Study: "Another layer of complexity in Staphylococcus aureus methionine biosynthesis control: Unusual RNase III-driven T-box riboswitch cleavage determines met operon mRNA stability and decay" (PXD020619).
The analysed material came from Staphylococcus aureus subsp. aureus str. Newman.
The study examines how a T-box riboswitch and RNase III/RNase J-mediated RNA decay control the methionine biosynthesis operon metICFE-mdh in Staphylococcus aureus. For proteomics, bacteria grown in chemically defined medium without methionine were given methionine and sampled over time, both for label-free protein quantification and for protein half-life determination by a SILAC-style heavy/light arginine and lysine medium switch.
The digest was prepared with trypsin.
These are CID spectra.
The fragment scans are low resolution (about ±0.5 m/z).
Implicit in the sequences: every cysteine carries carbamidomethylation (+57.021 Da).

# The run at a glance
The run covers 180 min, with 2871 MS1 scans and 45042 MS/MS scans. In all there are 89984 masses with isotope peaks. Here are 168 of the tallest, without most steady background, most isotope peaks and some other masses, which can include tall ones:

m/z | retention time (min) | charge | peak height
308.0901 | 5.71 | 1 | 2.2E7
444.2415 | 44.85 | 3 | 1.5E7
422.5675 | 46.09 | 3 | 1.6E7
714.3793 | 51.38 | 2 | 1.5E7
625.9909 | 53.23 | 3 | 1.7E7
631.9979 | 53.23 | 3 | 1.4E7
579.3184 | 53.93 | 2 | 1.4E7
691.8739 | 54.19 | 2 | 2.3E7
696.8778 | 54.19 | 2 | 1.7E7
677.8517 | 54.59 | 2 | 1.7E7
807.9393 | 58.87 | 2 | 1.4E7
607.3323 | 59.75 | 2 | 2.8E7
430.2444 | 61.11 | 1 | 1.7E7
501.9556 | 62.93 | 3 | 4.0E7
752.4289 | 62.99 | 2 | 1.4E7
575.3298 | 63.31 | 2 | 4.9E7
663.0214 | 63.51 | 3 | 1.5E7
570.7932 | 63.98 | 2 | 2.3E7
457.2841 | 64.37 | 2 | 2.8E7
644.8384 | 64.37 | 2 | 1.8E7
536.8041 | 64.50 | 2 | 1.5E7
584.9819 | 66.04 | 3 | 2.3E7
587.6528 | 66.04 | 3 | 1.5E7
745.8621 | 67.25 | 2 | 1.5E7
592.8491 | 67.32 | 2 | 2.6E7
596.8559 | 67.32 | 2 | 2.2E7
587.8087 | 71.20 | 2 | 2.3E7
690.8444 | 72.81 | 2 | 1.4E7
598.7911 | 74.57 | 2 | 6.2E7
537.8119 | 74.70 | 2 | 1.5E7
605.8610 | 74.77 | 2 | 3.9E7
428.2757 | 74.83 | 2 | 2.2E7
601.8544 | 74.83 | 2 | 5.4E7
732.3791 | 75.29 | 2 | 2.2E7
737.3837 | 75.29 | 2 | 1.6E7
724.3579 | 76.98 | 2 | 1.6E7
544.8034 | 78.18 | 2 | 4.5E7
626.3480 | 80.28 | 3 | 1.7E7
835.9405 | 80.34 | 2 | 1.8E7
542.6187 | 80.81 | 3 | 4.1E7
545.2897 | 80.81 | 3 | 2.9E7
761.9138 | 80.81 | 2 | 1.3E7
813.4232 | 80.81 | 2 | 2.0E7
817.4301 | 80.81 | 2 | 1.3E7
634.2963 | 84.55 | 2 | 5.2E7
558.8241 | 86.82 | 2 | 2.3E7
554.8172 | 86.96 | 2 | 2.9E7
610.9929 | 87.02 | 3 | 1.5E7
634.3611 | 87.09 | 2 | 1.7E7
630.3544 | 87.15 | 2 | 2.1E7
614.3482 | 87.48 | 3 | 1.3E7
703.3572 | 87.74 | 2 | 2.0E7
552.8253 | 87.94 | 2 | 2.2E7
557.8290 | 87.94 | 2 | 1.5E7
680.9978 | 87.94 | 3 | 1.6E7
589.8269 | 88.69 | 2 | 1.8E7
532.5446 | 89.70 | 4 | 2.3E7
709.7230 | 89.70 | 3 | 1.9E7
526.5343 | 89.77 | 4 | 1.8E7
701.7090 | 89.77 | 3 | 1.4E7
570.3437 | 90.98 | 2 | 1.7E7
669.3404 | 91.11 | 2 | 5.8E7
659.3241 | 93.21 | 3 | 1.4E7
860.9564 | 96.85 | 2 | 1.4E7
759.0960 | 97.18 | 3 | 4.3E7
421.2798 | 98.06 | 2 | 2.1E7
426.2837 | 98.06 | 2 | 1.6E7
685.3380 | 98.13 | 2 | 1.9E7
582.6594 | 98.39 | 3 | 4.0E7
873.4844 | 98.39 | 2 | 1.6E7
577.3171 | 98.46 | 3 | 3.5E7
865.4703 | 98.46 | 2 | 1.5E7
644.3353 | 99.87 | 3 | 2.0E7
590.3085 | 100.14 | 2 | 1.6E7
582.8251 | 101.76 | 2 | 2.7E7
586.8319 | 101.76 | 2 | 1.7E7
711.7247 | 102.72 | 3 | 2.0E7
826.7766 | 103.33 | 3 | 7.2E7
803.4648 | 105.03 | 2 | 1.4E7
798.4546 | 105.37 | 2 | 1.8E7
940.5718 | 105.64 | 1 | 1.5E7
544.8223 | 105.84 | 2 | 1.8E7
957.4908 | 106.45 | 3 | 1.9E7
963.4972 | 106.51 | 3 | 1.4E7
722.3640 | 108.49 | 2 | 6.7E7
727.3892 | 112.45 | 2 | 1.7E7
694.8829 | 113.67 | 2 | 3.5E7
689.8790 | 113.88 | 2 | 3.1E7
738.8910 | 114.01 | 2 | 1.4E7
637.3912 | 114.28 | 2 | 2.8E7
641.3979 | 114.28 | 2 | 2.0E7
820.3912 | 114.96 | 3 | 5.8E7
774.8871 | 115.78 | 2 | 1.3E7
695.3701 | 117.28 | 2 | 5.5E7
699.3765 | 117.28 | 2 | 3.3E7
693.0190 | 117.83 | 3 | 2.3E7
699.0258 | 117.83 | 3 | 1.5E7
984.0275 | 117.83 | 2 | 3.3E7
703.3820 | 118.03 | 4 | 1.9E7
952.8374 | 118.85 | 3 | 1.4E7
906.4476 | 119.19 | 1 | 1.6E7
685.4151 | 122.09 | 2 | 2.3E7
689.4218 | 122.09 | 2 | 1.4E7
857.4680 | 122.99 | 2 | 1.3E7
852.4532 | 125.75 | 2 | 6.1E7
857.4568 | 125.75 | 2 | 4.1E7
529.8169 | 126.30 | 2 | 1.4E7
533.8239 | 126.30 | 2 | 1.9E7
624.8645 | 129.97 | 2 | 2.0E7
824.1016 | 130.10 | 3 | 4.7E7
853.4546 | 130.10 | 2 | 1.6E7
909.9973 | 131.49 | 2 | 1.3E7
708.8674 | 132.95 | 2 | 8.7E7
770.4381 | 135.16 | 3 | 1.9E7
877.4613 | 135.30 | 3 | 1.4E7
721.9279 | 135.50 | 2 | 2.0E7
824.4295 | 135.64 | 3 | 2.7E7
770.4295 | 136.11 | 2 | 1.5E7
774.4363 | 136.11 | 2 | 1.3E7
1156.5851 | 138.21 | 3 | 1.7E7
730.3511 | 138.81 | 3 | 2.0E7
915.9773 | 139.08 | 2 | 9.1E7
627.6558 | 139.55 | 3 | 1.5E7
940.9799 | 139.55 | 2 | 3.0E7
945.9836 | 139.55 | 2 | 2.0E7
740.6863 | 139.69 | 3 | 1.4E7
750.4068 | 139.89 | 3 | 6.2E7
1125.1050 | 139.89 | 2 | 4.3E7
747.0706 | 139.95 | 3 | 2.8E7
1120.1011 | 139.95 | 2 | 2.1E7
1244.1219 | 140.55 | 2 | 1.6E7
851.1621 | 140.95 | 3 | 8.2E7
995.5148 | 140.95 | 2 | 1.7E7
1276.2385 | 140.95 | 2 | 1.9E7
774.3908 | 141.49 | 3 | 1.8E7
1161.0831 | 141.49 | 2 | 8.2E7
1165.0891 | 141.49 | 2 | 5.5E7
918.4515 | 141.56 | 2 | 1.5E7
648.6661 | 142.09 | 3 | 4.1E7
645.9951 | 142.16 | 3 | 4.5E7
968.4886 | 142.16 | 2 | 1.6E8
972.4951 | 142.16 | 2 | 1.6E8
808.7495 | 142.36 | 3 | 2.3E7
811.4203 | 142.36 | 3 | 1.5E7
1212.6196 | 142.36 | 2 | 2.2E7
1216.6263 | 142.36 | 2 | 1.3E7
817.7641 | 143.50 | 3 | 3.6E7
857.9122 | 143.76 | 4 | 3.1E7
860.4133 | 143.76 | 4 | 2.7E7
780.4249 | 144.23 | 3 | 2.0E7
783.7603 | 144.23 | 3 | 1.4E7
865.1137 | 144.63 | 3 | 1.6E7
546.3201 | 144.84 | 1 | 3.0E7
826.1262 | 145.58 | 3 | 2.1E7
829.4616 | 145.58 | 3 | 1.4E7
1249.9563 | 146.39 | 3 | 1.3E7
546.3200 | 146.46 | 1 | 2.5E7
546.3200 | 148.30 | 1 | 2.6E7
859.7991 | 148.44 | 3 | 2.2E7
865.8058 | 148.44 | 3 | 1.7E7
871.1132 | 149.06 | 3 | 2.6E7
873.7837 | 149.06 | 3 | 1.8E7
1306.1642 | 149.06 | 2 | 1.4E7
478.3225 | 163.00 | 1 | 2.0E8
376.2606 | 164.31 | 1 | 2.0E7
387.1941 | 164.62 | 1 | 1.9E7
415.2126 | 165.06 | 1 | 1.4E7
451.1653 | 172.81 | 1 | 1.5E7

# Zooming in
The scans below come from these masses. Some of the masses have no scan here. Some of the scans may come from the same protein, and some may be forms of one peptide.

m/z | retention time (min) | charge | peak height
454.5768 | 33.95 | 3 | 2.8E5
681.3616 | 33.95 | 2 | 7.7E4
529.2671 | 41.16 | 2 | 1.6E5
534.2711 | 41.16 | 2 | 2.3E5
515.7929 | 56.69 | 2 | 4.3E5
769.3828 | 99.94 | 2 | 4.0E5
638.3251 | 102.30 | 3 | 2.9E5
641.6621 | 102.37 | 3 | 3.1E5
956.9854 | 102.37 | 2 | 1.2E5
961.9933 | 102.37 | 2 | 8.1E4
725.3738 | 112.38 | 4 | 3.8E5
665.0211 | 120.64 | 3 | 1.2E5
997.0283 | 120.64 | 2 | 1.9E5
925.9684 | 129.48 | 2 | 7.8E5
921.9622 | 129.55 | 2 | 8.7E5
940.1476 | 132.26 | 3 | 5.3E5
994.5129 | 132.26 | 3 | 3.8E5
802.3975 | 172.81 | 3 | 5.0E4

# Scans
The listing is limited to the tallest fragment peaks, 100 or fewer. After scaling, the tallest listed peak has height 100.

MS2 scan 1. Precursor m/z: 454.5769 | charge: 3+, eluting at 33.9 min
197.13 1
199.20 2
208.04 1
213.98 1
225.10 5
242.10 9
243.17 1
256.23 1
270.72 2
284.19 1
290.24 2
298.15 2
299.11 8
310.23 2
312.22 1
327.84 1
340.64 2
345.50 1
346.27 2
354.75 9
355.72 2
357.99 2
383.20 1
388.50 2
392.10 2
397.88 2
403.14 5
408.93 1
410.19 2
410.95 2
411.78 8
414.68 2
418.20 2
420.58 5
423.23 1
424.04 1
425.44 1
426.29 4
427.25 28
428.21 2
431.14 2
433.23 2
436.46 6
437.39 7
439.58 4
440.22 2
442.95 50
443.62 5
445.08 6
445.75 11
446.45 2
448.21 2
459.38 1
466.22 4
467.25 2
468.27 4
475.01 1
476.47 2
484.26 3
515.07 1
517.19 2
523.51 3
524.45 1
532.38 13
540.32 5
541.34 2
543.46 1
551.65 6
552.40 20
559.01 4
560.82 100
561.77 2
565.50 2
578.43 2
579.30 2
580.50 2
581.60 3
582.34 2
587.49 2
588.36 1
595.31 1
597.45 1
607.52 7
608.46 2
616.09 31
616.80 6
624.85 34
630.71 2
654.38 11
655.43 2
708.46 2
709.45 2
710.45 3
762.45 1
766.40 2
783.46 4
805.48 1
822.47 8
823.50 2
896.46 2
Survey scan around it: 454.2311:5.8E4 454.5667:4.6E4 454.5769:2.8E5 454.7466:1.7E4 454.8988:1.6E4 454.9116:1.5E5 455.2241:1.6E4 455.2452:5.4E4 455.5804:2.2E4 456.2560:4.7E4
Candidate: LQSHIENLQNR[Label:13C(6)15N(4)]
Estimated confidence: 99%
Fragment annotation: 299.11: y2; 427.25: y3; 540.32: y4; 270.72: y4^2; 654.38: y5; 783.46: y6; 560.82: y9^2; 624.85: y10^2; 242.10: b2; 466.22: b4; 579.30: b5; 708.46: b6; 354.75: b6^2; 822.47: b7; 411.78: b7^2; 468.27: b8^2; 532.38: b9^2; 616.09: y10-18^2; 225.10: b2-17; 448.21: b4-18; 428.21: y3 M+1; 467.25: b4 M+1; 541.34: y4 M+1; 655.43: y5 M+1; 823.50: b7 M+1

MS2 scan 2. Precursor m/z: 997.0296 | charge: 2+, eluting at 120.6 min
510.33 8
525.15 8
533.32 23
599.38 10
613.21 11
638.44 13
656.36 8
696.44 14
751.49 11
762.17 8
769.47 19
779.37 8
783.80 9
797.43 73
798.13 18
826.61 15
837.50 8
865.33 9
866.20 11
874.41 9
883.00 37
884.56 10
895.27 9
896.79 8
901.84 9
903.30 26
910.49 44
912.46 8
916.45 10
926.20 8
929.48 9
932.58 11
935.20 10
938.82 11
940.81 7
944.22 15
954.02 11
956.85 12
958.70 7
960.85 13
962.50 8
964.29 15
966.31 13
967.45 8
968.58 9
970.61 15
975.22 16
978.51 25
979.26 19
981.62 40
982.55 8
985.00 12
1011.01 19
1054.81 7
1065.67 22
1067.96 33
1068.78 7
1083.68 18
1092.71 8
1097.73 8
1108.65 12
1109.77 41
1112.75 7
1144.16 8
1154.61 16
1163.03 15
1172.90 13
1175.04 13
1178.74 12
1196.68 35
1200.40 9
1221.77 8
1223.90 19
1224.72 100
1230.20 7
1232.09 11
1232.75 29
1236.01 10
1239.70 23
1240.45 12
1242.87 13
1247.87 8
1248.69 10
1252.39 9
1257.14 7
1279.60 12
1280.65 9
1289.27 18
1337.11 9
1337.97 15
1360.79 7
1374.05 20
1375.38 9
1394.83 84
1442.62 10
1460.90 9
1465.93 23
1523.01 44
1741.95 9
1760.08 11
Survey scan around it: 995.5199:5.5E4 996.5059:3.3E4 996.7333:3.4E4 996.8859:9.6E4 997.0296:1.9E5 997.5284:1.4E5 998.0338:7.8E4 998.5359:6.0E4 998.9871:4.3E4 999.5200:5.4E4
Candidate: EVLEGAGLDQAITYSLVSK
Estimated confidence: 99%
Fragment annotation: 533.32: y5; 696.44: y6; 797.43: y7; 910.49: y8; 981.62: y9; 1109.77: y10; 1224.72: y11; 1337.97: y12; 1394.83: y13; 1465.93: y14; 1523.01: y15; 762.17: y15^2; 826.61: y16^2; 883.00: y17^2; 932.58: y18^2; 599.38: b6; 656.36: b7; 769.47: b8; 884.56: b9; 1083.68: b11; 1196.68: b12; 1460.90: b14; 1760.08: b17; 779.37: y7-18; 1092.71: y10-17; 510.33: b5-18; 638.44: b7-18; 751.49: b8-18; 1065.67: b11-18; 1178.74: b12-18; 1741.95: b17-18; 982.55: y9 M+1

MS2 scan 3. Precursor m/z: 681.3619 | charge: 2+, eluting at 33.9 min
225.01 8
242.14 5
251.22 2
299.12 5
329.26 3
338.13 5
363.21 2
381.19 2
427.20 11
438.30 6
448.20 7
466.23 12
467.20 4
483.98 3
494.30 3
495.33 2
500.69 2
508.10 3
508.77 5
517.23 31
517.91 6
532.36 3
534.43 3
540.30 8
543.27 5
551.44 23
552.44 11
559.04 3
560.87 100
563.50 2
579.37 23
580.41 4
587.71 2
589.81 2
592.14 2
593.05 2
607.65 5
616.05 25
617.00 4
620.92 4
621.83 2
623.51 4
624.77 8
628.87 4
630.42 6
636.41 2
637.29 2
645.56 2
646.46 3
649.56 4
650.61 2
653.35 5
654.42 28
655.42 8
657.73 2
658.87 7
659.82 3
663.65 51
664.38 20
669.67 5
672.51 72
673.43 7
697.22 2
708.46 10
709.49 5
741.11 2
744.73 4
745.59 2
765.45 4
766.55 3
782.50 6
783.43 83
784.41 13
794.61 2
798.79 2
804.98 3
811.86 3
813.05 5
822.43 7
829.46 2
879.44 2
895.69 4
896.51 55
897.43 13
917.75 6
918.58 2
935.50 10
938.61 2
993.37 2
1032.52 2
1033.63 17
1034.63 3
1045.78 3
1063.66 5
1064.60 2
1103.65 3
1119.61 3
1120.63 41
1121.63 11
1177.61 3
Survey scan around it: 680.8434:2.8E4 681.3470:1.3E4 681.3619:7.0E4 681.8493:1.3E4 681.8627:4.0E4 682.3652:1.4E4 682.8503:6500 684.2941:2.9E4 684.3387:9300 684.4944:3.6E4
Same neutral mass as scan 1, at another charge and at about the same time. Shared peaks include scan 1's b7, y2, y3, y4, y5, y6, y9^2 and y10^2.
Candidate: LQSHIENLQNR[Label:13C(6)15N(4)]
Estimated confidence: 99%
Fragment annotation: 299.12: y2; 427.20: y3; 540.30: y4; 654.42: y5; 783.43: y6; 896.51: y7; 1033.63: y8; 517.23: y8^2; 1120.63: y9; 560.87: y9^2; 624.77: y10^2; 242.14: b2; 329.26: b3; 466.23: b4; 579.37: b5; 708.46: b6; 822.43: b7; 935.50: b8; 1063.66: b9; 1177.61: b10; 636.41: y5-18; 765.45: y6-18; 879.44: y7-17; 616.05: y10-18^2; 225.01: b2-17; 448.20: b4-18; 438.30: a4; 672.51: p-18^2; 467.20: b4 M+1; 580.41: b5 M+1; 655.42: y5 M+1; 709.49: b6 M+1; 784.41: y6 M+1; 897.43: y7 M+1; 1034.63: y8 M+1; 1064.60: b9 M+1; 1121.63: y9 M+1

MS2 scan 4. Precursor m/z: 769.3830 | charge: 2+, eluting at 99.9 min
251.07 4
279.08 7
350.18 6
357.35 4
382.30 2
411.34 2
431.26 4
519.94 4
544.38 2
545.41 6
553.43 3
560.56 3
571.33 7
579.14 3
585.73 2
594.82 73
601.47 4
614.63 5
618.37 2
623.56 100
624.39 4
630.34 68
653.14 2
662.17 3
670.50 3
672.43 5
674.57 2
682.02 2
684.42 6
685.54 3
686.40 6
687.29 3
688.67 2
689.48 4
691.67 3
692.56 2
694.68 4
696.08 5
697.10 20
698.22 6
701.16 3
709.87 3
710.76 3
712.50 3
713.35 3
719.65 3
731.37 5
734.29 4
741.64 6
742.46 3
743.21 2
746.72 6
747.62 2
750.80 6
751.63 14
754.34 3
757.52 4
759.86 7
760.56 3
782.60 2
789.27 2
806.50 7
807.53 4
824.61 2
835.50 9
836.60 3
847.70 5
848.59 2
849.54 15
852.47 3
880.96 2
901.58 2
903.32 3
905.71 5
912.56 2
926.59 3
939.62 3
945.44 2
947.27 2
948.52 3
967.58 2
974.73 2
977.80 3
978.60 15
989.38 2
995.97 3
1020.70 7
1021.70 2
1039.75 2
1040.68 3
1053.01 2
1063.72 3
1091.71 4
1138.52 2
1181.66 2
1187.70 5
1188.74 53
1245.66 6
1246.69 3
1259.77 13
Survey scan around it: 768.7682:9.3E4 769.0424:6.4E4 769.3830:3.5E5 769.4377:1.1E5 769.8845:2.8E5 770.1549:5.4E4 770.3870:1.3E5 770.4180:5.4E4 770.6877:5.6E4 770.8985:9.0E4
Candidate: FMAPLEYDTITAR[Label:13C(6)15N(4)]
Estimated confidence: 99%
Fragment annotation: 357.35: y3; 571.33: y5; 686.40: y6; 849.54: y7; 978.60: y8; 1091.71: y9; 1188.74: y10; 594.82: y10^2; 1259.77: y11; 630.34: y11^2; 279.08: b2; 350.18: b3; 689.48: b6; 852.47: b7; 967.58: b8; 1181.66: b10; 553.43: y5-18; 835.50: b7-17; 687.29: y6 M+1; 836.60: b7-17 M+1

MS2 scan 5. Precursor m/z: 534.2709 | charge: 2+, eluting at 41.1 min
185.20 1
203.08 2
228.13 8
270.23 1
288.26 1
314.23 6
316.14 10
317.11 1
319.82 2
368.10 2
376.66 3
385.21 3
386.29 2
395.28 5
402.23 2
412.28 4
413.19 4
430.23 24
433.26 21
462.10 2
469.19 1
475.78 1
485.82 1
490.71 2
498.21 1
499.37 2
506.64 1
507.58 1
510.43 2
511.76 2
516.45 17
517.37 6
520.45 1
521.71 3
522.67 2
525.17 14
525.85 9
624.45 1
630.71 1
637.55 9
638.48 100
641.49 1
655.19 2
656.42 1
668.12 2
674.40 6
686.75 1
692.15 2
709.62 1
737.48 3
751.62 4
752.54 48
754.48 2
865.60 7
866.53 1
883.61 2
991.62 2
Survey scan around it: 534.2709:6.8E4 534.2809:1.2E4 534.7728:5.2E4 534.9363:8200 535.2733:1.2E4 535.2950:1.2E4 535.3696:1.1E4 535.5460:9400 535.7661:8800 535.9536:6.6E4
Candidate: SDINPNIER[Label:13C(6)15N(4)]
Estimated confidence: 99%
Fragment annotation: 314.23: y2; 638.48: y5; 752.54: y6; 865.60: y7; 433.26: y7^2; 316.14: b3; 430.23: b4; 754.48: b7; 412.28: b4-18; 510.43: b5-17; 737.48: b7-17; 499.37: a5; 525.17: p-18^2

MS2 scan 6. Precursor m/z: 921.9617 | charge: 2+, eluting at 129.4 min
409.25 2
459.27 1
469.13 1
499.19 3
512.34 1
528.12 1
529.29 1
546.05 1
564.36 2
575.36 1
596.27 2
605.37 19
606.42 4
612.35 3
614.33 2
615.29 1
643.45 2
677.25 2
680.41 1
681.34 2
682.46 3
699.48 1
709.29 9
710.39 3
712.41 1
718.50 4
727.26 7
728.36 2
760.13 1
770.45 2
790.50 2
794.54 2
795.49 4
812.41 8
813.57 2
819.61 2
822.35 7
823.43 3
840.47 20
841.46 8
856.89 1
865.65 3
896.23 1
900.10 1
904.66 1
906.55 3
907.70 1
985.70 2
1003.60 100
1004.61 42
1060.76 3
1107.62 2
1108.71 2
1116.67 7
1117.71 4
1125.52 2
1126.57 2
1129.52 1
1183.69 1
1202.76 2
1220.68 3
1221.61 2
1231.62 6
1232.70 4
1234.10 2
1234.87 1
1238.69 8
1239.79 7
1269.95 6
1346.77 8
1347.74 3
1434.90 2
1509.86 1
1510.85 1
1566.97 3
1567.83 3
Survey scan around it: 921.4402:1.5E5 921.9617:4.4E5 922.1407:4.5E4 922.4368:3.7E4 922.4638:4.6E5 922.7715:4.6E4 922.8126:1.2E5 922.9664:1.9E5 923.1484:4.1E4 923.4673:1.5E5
Candidate: IYGYDDIPSTLPVFDK
Estimated confidence: 99%
Fragment annotation: 409.25: y3; 605.37: y5; 718.50: y6; 906.55: y8; 1003.60: y9; 1116.67: y10; 1231.62: y11; 1346.77: y12; 1566.97: y14; 865.65: y15^2; 612.35: b5; 727.26: b6; 840.47: b7; 1238.69: b11; 985.70: y9-18; 709.29: b6-18; 822.35: b7-18; 1220.68: b11-18; 812.41: a7; 606.42: y5 M+1; 710.39: b6-18 M+1; 728.36: b6 M+1; 841.46: b7 M+1; 907.70: y8 M+1; 1004.61: y9 M+1; 1117.71: y10 M+1; 1221.61: b11-18 M+1; 1232.70: y11 M+1; 1239.79: b11 M+1; 1347.74: y12 M+1; 1567.83: y14 M+1

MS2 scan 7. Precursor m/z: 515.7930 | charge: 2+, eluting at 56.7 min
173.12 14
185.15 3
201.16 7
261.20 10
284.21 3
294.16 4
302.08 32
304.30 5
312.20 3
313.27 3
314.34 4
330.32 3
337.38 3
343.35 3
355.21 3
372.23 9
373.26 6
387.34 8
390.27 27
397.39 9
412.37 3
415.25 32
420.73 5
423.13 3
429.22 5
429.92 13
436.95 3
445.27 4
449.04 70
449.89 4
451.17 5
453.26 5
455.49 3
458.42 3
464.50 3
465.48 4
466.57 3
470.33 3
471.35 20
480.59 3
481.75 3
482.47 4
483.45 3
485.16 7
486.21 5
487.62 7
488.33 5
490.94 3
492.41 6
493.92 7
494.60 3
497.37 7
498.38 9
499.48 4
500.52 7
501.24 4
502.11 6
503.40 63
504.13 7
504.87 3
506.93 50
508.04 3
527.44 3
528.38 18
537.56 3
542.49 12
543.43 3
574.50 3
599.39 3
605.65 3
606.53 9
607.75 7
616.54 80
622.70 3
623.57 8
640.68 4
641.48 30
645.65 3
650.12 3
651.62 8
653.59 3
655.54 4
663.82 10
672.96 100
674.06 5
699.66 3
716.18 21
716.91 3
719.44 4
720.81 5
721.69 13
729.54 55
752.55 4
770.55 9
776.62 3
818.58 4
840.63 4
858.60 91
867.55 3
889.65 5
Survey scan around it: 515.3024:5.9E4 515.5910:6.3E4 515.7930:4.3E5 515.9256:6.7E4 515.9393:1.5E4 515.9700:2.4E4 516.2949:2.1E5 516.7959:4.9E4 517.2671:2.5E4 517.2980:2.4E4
Candidate: TAEILLENK
Estimated confidence: 99%
Fragment annotation: 261.20: y2; 390.27: y3; 503.40: y4; 616.54: y5; 729.54: y6; 858.60: y7; 429.92: y7^2; 173.12: b2; 302.08: b3; 415.25: b4; 528.38: b5; 641.48: b6; 770.55: b7; 372.23: y3-18; 599.39: y5-17; 284.21: b3-18; 752.55: b7-18; 867.55: b8-17; 506.93: p-18^2

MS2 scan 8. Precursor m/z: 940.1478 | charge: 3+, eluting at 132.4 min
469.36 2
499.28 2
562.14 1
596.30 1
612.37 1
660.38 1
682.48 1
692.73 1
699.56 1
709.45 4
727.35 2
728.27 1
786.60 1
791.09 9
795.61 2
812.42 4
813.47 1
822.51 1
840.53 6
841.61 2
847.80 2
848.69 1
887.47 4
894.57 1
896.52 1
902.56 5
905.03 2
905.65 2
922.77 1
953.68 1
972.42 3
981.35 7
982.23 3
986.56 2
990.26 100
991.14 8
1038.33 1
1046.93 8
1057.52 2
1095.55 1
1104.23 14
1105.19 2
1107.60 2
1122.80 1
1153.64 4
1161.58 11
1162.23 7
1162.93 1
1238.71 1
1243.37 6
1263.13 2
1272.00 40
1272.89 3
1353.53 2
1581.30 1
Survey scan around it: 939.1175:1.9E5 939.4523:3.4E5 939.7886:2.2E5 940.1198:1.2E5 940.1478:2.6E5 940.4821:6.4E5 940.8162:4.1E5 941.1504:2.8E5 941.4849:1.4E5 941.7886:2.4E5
Candidate: IYGYDDIPSTLPVFDK[Label:13C(6)15N(2)]VTSGQLTDR[Label:13C(6)15N(4)]
Estimated confidence: 99%
Fragment annotation: 887.47: y8; 986.56: y9; 791.09: y14^2; 847.80: y15^2; 990.26: y18^2; 1046.93: y19^2; 1104.23: y20^2; 1161.58: y21^2; 1243.37: y22^2; 1272.00: y23^2; 1353.53: y24^2; 902.56: y24^3; 727.35: b6; 812.42: a7; 728.27: b6 M+1

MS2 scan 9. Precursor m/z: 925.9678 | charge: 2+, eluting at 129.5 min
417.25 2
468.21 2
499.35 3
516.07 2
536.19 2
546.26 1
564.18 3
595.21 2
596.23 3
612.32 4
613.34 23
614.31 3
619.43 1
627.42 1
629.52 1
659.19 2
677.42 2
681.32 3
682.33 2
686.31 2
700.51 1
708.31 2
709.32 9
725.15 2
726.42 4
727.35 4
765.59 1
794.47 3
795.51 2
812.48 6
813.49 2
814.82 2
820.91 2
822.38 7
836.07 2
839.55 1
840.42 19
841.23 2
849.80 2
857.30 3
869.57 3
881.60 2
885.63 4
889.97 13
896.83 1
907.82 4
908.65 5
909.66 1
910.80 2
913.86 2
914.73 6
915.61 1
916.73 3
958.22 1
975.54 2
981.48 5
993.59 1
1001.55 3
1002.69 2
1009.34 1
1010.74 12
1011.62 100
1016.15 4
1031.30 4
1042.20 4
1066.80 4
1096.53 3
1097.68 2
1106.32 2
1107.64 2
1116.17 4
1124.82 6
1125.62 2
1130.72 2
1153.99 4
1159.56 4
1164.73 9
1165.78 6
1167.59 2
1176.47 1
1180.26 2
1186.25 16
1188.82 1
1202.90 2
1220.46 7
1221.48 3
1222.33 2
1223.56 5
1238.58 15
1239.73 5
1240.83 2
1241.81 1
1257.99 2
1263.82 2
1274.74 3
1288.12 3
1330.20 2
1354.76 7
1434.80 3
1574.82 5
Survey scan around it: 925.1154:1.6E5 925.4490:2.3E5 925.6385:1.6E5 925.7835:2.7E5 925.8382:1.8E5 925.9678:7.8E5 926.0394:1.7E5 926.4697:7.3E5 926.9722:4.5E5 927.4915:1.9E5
Against scan 6, this peptide measures about 8.01 Da heavier. Recurring here: scan 6's b5, b6, b7 and b11. Moved by the same mass: scan 6's y3 to 417.25, y5 to 613.34, y6 to 726.42, y9 to 1011.62, y10 to 1124.82.
Candidate: IYGYDDIPSTLPVFDK[Label:13C(6)15N(2)]
Estimated confidence: 99%
Fragment annotation: 417.25: y3; 613.34: y5; 726.42: y6; 1011.62: y9; 1124.82: y10; 1354.76: y12; 1574.82: y14; 869.57: y15^2; 612.32: b5; 727.35: b6; 840.42: b7; 1238.58: b11; 1434.80: b13; 499.35: y4-17; 709.32: b6-18; 822.38: b7-18; 812.48: a7; 614.31: y5 M+1; 841.23: b7 M+1

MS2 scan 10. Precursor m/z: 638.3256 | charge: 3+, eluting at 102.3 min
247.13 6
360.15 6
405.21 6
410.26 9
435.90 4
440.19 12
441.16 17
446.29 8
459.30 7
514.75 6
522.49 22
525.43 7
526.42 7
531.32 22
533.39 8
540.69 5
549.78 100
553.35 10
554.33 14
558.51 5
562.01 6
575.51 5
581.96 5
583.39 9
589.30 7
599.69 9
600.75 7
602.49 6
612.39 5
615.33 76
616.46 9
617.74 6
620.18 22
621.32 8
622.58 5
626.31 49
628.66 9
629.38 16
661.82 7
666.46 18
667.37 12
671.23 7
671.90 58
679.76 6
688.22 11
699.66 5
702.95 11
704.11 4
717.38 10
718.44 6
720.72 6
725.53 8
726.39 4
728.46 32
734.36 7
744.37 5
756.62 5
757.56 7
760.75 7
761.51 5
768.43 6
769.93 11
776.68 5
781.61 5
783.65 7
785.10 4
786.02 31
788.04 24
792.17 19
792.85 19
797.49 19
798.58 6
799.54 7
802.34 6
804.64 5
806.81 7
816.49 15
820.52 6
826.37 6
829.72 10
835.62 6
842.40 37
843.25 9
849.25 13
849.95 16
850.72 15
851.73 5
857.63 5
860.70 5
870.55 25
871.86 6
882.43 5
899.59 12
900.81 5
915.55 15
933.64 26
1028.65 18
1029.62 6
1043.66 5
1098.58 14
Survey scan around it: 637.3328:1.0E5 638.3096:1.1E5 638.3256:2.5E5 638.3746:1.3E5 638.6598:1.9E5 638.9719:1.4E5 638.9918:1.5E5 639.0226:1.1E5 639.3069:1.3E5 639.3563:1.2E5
Candidate: QTIDLLMPMSEAHASLR
Estimated confidence: 99%
Fragment annotation: 446.29: y4; 583.39: y5; 435.90: y8^2; 1098.58: y10; 549.78: y10^2; 615.33: y11^2; 671.90: y12^2; 728.46: y13^2; 786.02: y14^2; 842.40: y15^2; 1043.66: b9; 522.49: b9^2; 734.36: b13^2; 769.93: b14^2; 440.19: b4-18; 441.16: b4-17; 553.35: b5-18; 554.33: b5-17; 797.49: b7-18; 798.58: b7-18 M+1

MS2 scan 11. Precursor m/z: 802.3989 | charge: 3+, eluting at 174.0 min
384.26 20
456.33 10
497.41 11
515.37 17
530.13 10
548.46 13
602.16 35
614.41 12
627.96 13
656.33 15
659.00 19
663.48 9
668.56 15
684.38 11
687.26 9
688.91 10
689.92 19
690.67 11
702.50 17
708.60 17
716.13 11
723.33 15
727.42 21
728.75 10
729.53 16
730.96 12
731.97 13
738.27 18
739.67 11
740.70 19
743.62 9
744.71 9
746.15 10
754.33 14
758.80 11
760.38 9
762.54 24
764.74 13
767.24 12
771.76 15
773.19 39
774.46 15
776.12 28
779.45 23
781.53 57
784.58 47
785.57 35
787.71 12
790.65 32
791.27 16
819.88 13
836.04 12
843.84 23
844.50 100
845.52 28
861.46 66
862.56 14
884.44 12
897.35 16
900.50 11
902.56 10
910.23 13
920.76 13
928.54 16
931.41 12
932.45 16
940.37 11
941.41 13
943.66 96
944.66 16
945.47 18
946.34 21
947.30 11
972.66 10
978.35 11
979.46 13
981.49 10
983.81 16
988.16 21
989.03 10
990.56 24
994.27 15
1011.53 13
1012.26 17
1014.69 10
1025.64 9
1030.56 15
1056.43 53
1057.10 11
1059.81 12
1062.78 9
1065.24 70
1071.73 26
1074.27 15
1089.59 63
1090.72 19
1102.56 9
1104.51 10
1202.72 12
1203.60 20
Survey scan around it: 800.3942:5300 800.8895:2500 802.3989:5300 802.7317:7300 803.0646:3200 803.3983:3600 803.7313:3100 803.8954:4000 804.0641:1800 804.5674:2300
Candidate: none found

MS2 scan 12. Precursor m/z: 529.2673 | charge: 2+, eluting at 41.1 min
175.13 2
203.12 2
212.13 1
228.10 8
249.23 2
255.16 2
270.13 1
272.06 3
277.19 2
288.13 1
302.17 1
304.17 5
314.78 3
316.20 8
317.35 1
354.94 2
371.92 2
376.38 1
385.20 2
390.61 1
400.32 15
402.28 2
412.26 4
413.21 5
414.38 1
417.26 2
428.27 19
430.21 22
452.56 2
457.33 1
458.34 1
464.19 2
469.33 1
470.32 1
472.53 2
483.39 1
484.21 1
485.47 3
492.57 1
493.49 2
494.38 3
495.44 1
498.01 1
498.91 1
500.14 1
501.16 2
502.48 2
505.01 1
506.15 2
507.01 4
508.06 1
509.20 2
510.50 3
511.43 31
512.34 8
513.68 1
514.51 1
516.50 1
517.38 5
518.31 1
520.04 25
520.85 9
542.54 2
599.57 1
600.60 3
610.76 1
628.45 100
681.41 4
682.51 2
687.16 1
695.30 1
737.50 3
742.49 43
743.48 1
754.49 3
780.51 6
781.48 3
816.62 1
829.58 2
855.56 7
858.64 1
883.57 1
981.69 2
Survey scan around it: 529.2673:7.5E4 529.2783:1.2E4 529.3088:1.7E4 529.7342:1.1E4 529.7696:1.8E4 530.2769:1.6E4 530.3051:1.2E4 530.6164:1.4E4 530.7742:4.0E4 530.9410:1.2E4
Relative to scan 5, this peptide measures about 10.01 Da lighter. Shared peaks include that scan's b3, b4 and b7. Moved by the same mass, divided by the ion's charge: scan 5's y2 to 304.17, y5 to 628.45, y6 to 742.49, y7 to 855.56, y7^2 to 428.27.
Candidate: SDINPNIER
Estimated confidence: 99%
Fragment annotation: 304.17: y2; 628.45: y5; 314.78: y5^2; 742.49: y6; 371.92: y6^2; 855.56: y7; 428.27: y7^2; 316.20: b3; 430.21: b4; 754.49: b7; 400.32: y3-17; 412.26: b4-18; 413.21: b4-17; 737.50: b7-17; 520.04: p-18^2; 414.38: b4-17 M+1; 743.48: y6 M+1

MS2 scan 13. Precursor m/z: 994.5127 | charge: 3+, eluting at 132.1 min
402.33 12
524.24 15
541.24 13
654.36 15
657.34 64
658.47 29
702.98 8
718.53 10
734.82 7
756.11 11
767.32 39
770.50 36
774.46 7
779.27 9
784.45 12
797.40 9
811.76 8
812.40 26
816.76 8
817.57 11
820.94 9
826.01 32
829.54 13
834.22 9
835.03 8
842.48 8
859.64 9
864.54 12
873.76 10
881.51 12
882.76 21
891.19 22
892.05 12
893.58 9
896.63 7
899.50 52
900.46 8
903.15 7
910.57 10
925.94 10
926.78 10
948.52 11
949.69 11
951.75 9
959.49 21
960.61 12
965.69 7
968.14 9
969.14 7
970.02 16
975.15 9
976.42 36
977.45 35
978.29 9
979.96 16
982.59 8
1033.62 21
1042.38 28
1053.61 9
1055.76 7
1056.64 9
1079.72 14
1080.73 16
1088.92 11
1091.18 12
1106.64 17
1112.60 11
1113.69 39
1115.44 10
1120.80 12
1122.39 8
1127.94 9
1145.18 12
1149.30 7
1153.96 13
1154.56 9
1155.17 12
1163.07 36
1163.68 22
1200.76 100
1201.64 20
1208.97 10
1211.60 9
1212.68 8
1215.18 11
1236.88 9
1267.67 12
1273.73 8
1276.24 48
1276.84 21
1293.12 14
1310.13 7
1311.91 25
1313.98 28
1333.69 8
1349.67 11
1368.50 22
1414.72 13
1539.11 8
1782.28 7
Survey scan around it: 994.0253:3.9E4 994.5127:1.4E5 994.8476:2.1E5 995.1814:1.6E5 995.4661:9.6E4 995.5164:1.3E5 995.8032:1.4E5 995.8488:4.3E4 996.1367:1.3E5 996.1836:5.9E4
Candidate: FVLAPLTHISSNDDGTISDVELPYIEK[Label:13C(6)15N(2)]
Estimated confidence: 99%
Fragment annotation: 657.34: y5; 770.50: y6; 899.50: y7; 1113.69: y9; 1200.76: y10; 1313.98: y11; 1414.72: y12; 1120.80: y20^2; 1276.24: y23^2; 1311.91: y24^2; 1368.50: y25^2; 1079.72: b10; 756.11: b14^2; 784.45: b15^2; 1042.38: b20^2; 1106.64: b21^2; 1163.07: b22^2; 1211.60: b23^2; 1293.12: b24^2; 1349.67: b25^2; 881.51: y7-18; 842.48: y15-18^2; 826.01: b16-18^2; 658.47: y5 M+1; 900.46: y7 M+1; 1201.64: y10 M+1

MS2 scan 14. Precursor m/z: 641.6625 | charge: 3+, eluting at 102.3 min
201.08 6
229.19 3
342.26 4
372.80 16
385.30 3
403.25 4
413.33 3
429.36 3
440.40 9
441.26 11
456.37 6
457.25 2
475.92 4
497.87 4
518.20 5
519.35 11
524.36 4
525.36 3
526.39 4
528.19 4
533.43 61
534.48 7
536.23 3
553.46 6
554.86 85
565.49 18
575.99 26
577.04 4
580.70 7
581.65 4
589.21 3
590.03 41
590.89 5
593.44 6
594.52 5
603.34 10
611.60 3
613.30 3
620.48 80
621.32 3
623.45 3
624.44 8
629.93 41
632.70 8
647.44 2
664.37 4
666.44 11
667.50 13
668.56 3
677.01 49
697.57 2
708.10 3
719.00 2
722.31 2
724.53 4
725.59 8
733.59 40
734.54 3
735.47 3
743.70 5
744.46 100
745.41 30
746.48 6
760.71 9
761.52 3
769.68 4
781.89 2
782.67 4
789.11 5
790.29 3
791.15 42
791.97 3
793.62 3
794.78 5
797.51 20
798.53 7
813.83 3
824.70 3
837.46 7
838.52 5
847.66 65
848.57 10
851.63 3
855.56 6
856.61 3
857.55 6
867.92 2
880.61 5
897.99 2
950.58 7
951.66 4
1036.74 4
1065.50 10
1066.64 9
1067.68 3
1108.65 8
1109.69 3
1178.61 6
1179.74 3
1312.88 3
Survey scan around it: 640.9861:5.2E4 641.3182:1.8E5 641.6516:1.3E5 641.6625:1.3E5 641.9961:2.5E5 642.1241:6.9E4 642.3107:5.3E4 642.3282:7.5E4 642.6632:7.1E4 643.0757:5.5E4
Against scan 10, this peptide measures about 10.01 Da heavier. Moved by the same mass, divided by the ion's charge: scan 10's y4 to 456.37, y10 to 1108.65, y10^2 to 554.86, y11^2 to 620.48, y12^2 to 677.01.
Candidate: QTIDLLMPMSEAHASLR[Label:13C(6)15N(4)]
Estimated confidence: 99%
Fragment annotation: 385.30: y3; 456.37: y4; 664.37: y6; 1108.65: y10; 554.86: y10^2; 620.48: y11^2; 677.01: y12^2; 733.59: y13^2; 791.15: y14^2; 847.66: y15^2; 897.99: y16^2; 667.50: b6-17; 797.51: b7-18; 725.59: b13-18^2; 440.40: b4-18 or y8^2; 565.49: y15^3 or b10^2; 457.25: y4 M+1; 668.56: b6-17 M+1; 798.53: b7-18 M+1; 1109.69: y10 M+1

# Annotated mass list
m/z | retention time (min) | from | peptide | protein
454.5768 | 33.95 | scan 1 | LQSHIENLQNR[Label:13C(6)15N(4)] | Uncharacterized protein (A0A0H3K972)
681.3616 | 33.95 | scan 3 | LQSHIENLQNR[Label:13C(6)15N(4)] | Uncharacterized protein (A0A0H3K972)
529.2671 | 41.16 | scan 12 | SDINPNIER | Uncharacterized protein (A0A0H3K972)
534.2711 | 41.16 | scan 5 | SDINPNIER[Label:13C(6)15N(4)] | Uncharacterized protein (A0A0H3K972)
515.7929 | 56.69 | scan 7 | TAEILLENK | pheT
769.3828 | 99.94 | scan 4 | FMAPLEYDTITAR[Label:13C(6)15N(4)] | Uncharacterized protein (A0A0H3KCG1)
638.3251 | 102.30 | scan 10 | QTIDLLMPMSEAHASLR | pheT
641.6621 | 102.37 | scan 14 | QTIDLLMPMSEAHASLR[Label:13C(6)15N(4)] | pheT
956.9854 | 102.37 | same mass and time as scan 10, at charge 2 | QTIDLLMPMSEAHASLR | pheT
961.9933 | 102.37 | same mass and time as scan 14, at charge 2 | QTIDLLMPMSEAHASLR[Label:13C(6)15N(4)] | pheT
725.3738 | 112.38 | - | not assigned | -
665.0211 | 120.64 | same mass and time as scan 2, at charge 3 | EVLEGAGLDQAITYSLVSK | pheT
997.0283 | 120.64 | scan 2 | EVLEGAGLDQAITYSLVSK | pheT
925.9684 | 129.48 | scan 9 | IYGYDDIPSTLPVFDK[Label:13C(6)15N(2)] | pheT
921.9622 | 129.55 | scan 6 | IYGYDDIPSTLPVFDK | pheT
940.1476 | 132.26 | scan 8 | IYGYDDIPSTLPVFDK[Label:13C(6)15N(2)]VTSGQLTDR[Label:13C(6)15N(4)] | pheT
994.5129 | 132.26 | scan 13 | FVLAPLTHISSNDDGTISDVELPYIEK[Label:13C(6)15N(2)] | NADH-dependent flavin oxidoreductase (A0A0H3KBS1)
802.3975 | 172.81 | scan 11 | not assigned | -

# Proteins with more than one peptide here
- Scans 1, 3, 5 and 12: 2 peptides of Uncharacterized protein (NWMN_1730, A0A0H3K972). These scans cover residues 92-111 of its 121 residues.
- Scans 2, 6, 7, 8, 9, 10 and 14: 5 peptides of Phenylalanine--tRNA ligase beta subunit (pheT, P67040). These scans cover residues 475-499, 508-526, 538-554 and 655-663 of its 800 residues.